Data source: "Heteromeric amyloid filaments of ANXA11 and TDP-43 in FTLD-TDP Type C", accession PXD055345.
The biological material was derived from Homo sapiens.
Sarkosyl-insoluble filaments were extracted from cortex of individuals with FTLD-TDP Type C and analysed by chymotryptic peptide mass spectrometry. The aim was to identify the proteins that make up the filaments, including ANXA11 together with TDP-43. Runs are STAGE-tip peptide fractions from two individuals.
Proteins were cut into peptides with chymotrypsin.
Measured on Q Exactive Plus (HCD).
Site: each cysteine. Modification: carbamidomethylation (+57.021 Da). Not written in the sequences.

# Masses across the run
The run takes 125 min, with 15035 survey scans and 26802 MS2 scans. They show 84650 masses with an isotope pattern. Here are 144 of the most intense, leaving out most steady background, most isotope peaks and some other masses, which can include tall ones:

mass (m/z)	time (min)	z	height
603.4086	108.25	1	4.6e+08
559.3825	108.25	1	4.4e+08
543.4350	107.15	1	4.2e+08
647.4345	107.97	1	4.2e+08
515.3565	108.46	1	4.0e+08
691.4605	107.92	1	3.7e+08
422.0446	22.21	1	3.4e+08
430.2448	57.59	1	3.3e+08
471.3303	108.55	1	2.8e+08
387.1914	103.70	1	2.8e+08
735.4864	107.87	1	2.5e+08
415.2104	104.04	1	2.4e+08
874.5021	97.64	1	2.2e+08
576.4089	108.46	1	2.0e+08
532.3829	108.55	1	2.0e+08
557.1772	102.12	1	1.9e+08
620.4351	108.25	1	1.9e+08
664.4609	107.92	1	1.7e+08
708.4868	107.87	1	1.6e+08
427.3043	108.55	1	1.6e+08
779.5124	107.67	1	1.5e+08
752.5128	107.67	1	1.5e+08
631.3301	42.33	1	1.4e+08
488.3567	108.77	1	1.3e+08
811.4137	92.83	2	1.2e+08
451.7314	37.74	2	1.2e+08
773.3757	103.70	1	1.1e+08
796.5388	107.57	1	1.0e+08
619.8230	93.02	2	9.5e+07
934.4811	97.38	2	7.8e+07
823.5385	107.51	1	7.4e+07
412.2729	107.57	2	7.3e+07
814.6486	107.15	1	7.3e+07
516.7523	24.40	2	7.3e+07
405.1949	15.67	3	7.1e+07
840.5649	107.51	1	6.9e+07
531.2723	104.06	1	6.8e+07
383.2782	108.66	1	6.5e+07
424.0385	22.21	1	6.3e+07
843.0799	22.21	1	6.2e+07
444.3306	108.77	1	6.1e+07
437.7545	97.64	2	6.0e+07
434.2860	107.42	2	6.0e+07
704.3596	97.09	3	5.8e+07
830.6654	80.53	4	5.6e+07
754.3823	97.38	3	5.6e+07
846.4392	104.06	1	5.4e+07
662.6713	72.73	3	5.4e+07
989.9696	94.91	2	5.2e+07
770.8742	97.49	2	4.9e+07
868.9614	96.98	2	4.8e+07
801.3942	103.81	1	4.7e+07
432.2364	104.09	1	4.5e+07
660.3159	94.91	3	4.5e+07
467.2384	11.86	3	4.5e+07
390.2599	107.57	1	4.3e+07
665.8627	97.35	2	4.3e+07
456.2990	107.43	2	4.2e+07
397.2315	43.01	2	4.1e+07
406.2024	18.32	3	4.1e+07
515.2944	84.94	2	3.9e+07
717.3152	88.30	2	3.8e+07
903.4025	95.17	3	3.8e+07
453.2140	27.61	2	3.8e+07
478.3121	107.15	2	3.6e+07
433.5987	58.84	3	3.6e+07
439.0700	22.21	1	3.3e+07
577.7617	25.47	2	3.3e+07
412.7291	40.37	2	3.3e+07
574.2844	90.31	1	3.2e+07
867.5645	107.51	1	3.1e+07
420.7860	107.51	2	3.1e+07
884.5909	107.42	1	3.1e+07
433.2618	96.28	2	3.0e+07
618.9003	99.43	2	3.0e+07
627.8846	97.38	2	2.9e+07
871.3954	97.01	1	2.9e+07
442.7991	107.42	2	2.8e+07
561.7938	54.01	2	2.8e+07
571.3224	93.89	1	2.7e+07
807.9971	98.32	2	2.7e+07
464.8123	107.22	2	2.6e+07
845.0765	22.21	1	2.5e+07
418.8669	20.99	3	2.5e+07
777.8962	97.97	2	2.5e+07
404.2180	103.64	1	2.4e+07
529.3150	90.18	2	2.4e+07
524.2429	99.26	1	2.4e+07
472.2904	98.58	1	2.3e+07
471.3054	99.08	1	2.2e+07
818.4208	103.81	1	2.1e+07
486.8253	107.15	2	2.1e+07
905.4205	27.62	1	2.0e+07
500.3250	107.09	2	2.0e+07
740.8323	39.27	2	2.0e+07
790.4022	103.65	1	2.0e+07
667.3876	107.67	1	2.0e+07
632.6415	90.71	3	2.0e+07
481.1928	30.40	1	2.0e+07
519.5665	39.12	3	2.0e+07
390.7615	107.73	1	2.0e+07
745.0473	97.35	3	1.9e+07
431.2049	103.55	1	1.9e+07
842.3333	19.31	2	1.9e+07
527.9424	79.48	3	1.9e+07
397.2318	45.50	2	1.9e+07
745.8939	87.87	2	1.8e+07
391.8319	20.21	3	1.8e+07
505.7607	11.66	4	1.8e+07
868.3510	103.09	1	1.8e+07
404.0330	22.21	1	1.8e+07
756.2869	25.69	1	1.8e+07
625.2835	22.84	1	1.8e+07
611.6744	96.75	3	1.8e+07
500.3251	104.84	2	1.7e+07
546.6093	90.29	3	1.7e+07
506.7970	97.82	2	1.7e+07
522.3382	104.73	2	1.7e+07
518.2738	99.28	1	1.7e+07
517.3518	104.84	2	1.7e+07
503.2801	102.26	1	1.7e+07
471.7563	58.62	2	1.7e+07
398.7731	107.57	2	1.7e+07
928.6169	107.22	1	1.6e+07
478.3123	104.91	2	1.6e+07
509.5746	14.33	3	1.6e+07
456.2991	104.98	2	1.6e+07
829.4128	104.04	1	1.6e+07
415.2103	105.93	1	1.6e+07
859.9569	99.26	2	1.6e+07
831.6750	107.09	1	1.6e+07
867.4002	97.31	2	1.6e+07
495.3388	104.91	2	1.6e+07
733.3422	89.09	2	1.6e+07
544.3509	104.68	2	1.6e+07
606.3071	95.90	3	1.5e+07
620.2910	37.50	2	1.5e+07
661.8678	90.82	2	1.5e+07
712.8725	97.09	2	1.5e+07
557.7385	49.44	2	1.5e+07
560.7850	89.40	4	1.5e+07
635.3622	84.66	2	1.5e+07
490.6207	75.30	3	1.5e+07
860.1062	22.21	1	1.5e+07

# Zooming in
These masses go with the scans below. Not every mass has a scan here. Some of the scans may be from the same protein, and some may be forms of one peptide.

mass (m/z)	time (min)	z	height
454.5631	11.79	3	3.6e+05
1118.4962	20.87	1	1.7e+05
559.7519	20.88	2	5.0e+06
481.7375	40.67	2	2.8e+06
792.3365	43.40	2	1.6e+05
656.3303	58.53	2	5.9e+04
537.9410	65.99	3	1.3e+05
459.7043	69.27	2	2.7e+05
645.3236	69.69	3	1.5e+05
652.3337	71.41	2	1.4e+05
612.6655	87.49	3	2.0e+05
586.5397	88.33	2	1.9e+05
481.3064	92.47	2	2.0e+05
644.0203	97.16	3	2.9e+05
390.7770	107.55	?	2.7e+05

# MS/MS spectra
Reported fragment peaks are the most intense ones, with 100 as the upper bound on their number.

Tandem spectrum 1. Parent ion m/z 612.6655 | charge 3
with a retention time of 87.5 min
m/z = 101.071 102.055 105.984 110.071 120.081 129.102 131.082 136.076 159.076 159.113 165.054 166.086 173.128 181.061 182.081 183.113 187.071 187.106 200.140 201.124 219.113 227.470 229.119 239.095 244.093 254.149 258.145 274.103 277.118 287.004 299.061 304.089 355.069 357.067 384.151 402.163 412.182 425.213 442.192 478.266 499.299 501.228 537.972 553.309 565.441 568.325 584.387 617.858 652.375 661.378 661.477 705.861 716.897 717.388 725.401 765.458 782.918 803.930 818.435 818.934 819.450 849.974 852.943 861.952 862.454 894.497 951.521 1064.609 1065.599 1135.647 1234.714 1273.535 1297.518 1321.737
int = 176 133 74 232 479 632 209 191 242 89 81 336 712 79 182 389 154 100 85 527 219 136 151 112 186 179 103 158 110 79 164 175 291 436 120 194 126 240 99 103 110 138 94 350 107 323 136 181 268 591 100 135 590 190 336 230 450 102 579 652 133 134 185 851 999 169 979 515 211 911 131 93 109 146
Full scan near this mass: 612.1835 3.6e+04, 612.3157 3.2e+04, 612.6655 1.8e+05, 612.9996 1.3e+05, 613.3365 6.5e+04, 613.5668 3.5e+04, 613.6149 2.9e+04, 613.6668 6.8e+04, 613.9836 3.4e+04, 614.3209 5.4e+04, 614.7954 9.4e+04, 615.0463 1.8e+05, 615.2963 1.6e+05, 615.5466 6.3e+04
Fragment assignments:
  101.071 imm Q
  102.055 imm E
  131.082 int. SA-28
  136.076 imm Y
  159.076 int. SA
  159.113 int. SV-28
  173.128 a2
  182.081 y1
  183.113 b2-18
  187.071 int. AD
  187.106 int. SV
  201.124 b2
  244.093 int. DQ
  254.149 b3-18
  258.145 int. SVA
  274.103 int. SAD
  402.163 int. SADQ
  425.213 y3
  553.309 y4
  568.325 y10(2+)
  617.858 y11(2+)
  652.375 y5
  661.378 y12(2+)
  716.897 y13-17(2+)
  725.401 y13(2+)
  765.458 y6
  782.918 y14(2+)
  818.435 y15(2+)
  818.934 y15(2+) isotope
  819.450 b16-17(2+)
  852.943 y16-18(2+)
  861.952 y16(2+)
  862.454 y16(2+) isotope
  894.497 y7
  951.521 y8
  1064.609 y9
  1135.647 y10
  1234.714 y11
  1321.737 y12
Sequence: ISADQSVALGELVKRSY (confident)
From: Heat shock 70 kDa protein 12A (HSPA12A, O43301)

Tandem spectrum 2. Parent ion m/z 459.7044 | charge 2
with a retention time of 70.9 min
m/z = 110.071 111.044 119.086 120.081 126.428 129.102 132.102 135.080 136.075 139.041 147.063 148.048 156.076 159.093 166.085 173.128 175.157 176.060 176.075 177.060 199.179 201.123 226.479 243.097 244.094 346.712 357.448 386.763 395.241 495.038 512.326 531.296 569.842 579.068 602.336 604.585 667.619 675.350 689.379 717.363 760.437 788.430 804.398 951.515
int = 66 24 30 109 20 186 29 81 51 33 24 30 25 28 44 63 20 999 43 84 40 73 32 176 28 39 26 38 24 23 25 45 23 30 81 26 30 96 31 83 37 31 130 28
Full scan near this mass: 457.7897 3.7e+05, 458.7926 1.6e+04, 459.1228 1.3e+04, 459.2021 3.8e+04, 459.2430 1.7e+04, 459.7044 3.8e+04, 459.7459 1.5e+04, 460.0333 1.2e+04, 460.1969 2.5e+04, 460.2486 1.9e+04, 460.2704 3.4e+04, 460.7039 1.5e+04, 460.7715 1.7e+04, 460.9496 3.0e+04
Fragment assignments: -
Sequence: no confident match

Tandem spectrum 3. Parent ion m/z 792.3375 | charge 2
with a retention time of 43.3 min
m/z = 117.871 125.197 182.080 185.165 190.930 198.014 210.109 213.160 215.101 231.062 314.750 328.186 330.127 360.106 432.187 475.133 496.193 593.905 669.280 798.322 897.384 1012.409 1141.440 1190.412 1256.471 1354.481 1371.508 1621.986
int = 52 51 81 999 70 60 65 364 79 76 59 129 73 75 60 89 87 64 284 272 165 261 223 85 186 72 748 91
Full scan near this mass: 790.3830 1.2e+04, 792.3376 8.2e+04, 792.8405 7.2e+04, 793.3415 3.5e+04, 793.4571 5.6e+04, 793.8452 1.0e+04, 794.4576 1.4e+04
Fragment assignments:
  182.080 y1
  185.165 a2
  213.160 b2
  215.101 int. VD
  231.062 int. DD
  328.186 b3
  330.127 int. VDD
  669.280 y5
  798.322 y6
  897.384 y7
  1012.409 y8
  1141.440 y9
  1256.471 y10
  1354.481 y11-17
  1371.508 y11
Sequence: IVDDEDVESRDEY (confident)
From: Regulating synaptic membrane exocytosis protein 2 (RIMS2, Q9UQ26)

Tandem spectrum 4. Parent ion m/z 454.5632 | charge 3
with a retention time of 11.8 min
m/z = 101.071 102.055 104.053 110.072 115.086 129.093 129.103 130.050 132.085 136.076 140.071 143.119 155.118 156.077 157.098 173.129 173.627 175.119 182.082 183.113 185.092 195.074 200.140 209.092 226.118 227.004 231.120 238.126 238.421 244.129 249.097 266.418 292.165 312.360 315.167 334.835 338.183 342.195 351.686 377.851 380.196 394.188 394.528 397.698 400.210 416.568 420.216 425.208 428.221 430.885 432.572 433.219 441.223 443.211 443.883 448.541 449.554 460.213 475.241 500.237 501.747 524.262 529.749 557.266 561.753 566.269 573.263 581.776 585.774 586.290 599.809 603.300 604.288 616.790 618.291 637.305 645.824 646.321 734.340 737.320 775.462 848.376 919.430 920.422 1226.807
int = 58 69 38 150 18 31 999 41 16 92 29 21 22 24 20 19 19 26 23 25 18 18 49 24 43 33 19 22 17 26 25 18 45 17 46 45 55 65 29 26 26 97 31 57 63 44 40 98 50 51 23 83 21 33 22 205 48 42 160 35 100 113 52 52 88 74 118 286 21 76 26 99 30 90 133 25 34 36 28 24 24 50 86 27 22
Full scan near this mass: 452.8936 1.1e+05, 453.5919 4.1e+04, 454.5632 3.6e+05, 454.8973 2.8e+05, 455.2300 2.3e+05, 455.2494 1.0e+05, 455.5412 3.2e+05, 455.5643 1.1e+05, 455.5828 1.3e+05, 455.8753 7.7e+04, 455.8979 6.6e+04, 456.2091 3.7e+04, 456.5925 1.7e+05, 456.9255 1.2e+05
Fragment assignments:
  101.071 imm Q
  104.053 imm M
  110.072 imm H
  136.076 imm Y
  182.082 y1
  183.113 b2-17
  200.140 b2
  238.126 y3(2+)
  315.167 b3
  338.183 y2
  380.196 b7(2+)
  430.885 y10(3+)
  460.213 y7(2+)
  475.241 y3
  524.262 y8(2+)
  573.263 y9-17(2+)
  581.776 y9(2+)
  603.300 y4
  637.305 y10-17(2+)
  645.824 y10(2+)
  646.321 y10(2+) isotope
  734.340 y5
  848.376 y6
  919.430 y7
Sequence: AKDKANMQHRY (confident)
From: Heterogeneous nuclear ribonucleoprotein H2 (HNRNPH2, P55795)

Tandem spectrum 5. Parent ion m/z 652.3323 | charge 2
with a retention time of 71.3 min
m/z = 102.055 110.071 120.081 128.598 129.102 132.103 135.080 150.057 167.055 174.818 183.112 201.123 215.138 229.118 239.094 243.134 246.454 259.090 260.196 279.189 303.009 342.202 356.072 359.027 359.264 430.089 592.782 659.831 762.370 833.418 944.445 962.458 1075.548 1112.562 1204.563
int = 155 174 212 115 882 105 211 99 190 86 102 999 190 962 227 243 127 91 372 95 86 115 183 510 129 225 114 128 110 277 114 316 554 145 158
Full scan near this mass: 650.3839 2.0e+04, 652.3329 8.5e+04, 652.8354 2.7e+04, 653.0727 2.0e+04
Fragment assignments:
  102.055 imm E
  132.103 y1
  201.123 a2
  215.138 int. EL-28
  229.118 b2
  243.134 int. EL
  259.090 int. EE
  260.196 y2
  342.202 b3
  359.264 y3
  833.418 y7
  962.458 y8
  1075.548 y9
Sequence: VELESEEEVKL (confident)
From: Heterogeneous nuclear ribonucleoprotein H2 (HNRNPH2, P55795)

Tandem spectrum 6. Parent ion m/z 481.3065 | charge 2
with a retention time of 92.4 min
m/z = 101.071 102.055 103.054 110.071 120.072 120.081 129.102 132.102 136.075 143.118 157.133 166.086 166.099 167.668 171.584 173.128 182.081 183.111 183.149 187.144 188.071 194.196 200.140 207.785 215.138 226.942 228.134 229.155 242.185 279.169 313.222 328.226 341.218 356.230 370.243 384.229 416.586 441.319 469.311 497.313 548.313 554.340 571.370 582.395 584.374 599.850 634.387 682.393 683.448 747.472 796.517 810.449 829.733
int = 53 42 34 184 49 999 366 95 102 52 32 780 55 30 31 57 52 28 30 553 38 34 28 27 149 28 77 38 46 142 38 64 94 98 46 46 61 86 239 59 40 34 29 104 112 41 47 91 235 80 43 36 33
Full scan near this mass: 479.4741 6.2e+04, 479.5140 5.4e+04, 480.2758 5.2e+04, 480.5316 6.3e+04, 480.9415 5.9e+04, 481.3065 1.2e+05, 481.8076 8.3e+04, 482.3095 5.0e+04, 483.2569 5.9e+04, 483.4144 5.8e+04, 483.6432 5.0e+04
Fragment assignments:
  120.081 imm F
  166.086 y1
  187.144 a2
  215.138 b2
  228.134 int. GAV
  242.185 int. LK
  279.169 y2
  328.226 b3
  341.218 int. GAVL
  356.230 int. KGAV
  370.243 int. LKGA
  584.374 b6
  634.387 y6
  683.448 b7
  747.472 y7
  796.517 b8
Sequence: TILKGAVLF (confident)
From: Heat shock 70 kDa protein 12A (HSPA12A, O43301) (or a close relative)

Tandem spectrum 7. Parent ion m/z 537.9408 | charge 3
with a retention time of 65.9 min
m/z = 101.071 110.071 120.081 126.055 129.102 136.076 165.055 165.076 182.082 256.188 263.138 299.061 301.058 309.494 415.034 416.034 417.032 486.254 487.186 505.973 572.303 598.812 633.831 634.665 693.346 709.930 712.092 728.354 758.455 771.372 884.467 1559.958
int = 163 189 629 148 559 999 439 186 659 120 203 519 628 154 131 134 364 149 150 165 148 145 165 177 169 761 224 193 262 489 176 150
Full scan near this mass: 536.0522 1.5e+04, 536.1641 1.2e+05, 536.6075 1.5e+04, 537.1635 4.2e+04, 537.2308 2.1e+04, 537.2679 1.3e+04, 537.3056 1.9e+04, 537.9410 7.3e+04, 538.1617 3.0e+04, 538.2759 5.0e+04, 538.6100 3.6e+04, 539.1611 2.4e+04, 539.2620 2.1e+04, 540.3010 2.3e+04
Fragment assignments:
  101.071 imm Q
  120.081 imm F
  136.076 imm Y
  182.082 y1
  486.254 b4
  598.812 b10(2+)
  633.831 b11-17(2+)
  728.354 b6
  771.372 y6
  884.467 y7
Sequence: KDEIQNIQRASFY (fairly confident)
From: Isoform 3 of Myosin-10 (MYH10, P35580-3) (or a close relative)

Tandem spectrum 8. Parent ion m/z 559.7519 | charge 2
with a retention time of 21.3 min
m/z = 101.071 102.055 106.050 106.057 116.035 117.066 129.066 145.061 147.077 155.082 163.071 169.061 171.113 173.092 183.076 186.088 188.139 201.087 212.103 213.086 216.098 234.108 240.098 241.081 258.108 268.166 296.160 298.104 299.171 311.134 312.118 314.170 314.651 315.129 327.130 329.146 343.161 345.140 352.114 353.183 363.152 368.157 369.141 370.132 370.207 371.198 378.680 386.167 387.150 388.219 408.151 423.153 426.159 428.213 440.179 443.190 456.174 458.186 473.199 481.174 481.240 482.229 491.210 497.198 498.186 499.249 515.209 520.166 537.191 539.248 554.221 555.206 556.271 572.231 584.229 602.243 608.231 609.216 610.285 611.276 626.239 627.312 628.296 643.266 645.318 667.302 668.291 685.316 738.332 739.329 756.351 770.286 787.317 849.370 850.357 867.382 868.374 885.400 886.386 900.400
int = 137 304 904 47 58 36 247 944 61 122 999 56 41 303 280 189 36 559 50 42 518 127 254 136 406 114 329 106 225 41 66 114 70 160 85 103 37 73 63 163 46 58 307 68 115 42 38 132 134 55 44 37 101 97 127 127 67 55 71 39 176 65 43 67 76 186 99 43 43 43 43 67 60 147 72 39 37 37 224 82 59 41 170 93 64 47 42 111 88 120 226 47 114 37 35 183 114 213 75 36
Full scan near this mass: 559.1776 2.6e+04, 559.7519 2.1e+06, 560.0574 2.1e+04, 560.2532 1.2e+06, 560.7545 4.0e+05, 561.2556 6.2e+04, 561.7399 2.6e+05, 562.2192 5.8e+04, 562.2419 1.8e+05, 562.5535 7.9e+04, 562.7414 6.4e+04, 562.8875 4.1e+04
Fragment assignments:
  101.071 imm Q
  102.055 a1
  106.050 y1
  129.066 int. AG
  145.061 y2-18
  163.071 y2
  171.113 int. LG
  173.092 a2
  183.076 b2-18
  186.088 int. GQ
  201.087 b2
  216.098 y3-18
  234.108 y3
  240.098 int. QE-18
  258.108 int. QE
  296.160 b3-18
  299.171 int. LGQ
  311.134 int. QEA-18
  314.170 b3
  315.129 int. GQE
  329.146 int. QEA
  345.140 y4-18
  353.183 b4-18
  363.152 y4
  368.157 int. QEQ-18
  369.141 int. EQE-18
  370.207 int. ALGQ
  371.198 b4
  386.167 int. QEQ
  387.150 int. EQE
  428.213 int. LGQE
  443.190 int. GQEQ
  458.186 int. EQEA
  473.199 y5-18
  481.240 b5-18
  482.229 b5-17
  491.210 y5
  499.249 b5
  515.209 int. QEQE
  602.243 y6-18
  610.285 b6-18
  611.276 b6-17
  628.296 b6
  738.332 b7-18
  739.329 b7-17
  756.351 b7
  787.317 y8-18
  867.382 b8-18
  868.374 b8-17
  885.400 b8
  900.400 y9-18
Sequence: EALGQEQEAGS (confident)
From: PRA1 family protein 2 (PRAF2, O60831)

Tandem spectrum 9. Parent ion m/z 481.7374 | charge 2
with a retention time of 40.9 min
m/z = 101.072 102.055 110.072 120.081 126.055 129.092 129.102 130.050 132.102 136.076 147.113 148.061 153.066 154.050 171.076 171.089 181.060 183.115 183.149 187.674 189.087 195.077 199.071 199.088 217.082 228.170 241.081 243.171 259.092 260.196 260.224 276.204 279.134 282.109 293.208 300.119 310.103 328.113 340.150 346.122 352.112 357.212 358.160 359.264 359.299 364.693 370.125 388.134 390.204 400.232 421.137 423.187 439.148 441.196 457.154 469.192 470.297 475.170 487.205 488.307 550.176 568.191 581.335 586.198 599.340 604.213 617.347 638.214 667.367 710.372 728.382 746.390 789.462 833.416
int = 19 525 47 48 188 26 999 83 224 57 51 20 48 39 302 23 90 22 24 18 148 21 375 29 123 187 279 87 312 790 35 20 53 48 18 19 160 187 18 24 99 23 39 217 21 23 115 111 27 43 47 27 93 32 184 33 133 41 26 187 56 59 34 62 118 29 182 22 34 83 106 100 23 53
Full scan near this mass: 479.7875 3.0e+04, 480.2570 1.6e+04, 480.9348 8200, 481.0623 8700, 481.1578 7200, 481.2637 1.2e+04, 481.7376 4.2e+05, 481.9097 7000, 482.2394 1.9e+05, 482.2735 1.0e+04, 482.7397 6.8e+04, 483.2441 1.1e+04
Relative to scan 5, this peptide measures about 341.19 Da lighter. Shared peaks include scan 5's y1, y2, y3 and y7.
Fragment assignments:
  102.055 a1
  132.102 y1
  189.087 a2
  199.071 b2-18
  217.082 b2
  228.170 int. VK
  241.081 int. EE-18
  243.171 y2-17
  259.092 int. EE
  260.196 y2
  328.113 b3-18
  340.150 int. EEV-18
  346.122 b3
  357.212 int. EVK
  358.160 int. EEV
  359.264 y3
  364.693 y6-18(2+)
  370.125 int. EEE-18
  388.134 int. EEE
  457.154 b4-18
  470.297 y4-18
  475.170 b4
  487.205 int. EEEV
  488.307 y4
  586.198 b5-18
  599.340 y5-18
  604.213 b5
  617.347 y5
  728.382 y6-18
  746.390 y6
  833.416 y7
Sequence: ESEEEVKL (confident)
From: Heterogeneous nuclear ribonucleoprotein H2 (HNRNPH2, P55795)

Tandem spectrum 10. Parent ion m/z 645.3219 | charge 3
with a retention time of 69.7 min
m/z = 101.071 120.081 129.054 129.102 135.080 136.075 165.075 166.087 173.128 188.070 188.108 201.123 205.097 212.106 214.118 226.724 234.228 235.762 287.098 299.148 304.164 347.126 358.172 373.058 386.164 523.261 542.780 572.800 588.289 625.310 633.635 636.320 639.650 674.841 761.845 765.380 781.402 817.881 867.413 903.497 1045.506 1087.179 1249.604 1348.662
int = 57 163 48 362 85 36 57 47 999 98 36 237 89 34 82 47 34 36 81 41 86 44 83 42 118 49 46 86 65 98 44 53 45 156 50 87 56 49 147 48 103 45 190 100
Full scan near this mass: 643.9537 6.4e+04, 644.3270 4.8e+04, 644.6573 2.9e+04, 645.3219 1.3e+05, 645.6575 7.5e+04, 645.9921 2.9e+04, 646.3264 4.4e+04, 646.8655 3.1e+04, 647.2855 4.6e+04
Fragment assignments:
  173.128 a2
  201.123 b2
  205.097 y1
  214.118 int. NV
  287.098 int. GDN
  304.164 y2
  386.164 int. VGDN
  572.800 y10-18(2+)
  625.310 y11(2+)
  639.650 parent-17(3+)
  674.841 y12(2+)
  781.402 y14(2+)
  867.413 y16(2+)
  903.497 y7
  1249.604 y11
  1348.662 y12
Sequence: TVGDNVVSGSDDRTVKVW (fairly confident)
From: WD repeat-containing protein 37 (WDR37, Q9Y2I8)

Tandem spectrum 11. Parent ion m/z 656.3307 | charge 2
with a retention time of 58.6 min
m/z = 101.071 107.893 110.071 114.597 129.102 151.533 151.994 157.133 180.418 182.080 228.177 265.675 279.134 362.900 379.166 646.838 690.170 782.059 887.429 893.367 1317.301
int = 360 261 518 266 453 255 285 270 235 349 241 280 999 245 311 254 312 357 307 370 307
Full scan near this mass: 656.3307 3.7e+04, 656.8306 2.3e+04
Fragment assignments: -
Sequence: no reliable match

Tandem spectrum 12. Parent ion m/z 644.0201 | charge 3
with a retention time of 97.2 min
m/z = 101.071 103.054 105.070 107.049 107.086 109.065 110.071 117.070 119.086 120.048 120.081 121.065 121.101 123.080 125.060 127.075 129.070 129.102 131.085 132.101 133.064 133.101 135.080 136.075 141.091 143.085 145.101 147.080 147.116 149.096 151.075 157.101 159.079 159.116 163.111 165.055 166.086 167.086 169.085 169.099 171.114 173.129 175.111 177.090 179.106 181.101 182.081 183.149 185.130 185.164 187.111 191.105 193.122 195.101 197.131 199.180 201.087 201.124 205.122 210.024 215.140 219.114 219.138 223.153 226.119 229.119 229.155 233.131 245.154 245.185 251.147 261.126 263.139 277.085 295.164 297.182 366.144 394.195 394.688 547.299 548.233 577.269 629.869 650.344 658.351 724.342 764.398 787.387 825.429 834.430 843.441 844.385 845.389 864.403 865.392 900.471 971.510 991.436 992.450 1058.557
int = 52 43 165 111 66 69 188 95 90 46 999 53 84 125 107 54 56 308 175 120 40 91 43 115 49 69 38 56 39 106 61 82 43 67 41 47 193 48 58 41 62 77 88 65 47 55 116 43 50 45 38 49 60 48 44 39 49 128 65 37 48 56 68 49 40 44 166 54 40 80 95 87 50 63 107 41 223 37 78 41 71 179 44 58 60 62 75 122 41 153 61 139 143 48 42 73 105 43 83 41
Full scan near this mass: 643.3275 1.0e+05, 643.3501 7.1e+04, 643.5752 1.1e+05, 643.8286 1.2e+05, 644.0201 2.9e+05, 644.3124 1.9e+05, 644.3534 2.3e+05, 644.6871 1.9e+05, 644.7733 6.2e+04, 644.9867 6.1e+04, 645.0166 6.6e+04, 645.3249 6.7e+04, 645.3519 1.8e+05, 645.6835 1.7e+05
Fragment assignments:
  132.101 y1
  245.185 y2
  394.195 b7(2+)
  650.344 b12(2+)
  658.351 b6
  764.398 b14(2+)
  787.387 b7
  834.430 b16-18(2+)
  843.441 b16(2+)
  900.471 b8
  971.510 b9
Sequence: ESRTLAEIAKAELDGTIL (fairly confident)
From: Paraspeckle component 1 (PSPC1, Q8WXF1)

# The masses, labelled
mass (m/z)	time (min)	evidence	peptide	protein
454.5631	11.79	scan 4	AKDKANMQHRY	HNRNPH2
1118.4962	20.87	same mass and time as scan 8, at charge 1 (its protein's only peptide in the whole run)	EALGQEQEAGS	PRAF2 (rests on one peptide)
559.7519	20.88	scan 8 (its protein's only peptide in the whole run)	EALGQEQEAGS	PRAF2 (rests on one peptide)
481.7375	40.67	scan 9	ESEEEVKL	HNRNPH2
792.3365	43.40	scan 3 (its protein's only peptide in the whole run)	IVDDEDVESRDEY	RIMS2 (rests on one peptide)
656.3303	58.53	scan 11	unassigned	-
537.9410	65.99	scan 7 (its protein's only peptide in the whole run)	KDEIQNIQRASFY	MYH10 (or a close relative) (rests on one peptide)
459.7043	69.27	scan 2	unassigned	-
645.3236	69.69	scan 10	TVGDNVVSGSDDRTVKVW	WDR37
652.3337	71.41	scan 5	VELESEEEVKL	HNRNPH2
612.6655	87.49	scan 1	ISADQSVALGELVKRSY	HSPA12A
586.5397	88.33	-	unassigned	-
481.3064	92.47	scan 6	TILKGAVLF	HSPA12A (or a close relative)
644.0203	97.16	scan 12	ESRTLAEIAKAELDGTIL	PSPC1
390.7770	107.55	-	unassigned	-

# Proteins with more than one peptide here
- Scans 1 and 6: 2 peptides of Heat shock 70 kDa protein 12A (HSPA12A, O43301). These scans cover residues 513-521 and 572-588 of its 675 residues. 1 of the peptides could also come from a close relative.
- Scans 4, 5 and 9: 3 peptides of Heterogeneous nuclear ribonucleoprotein H2 (HNRNPH2, P55795). These scans cover residues 59-69 and 346-356 of its 449 residues.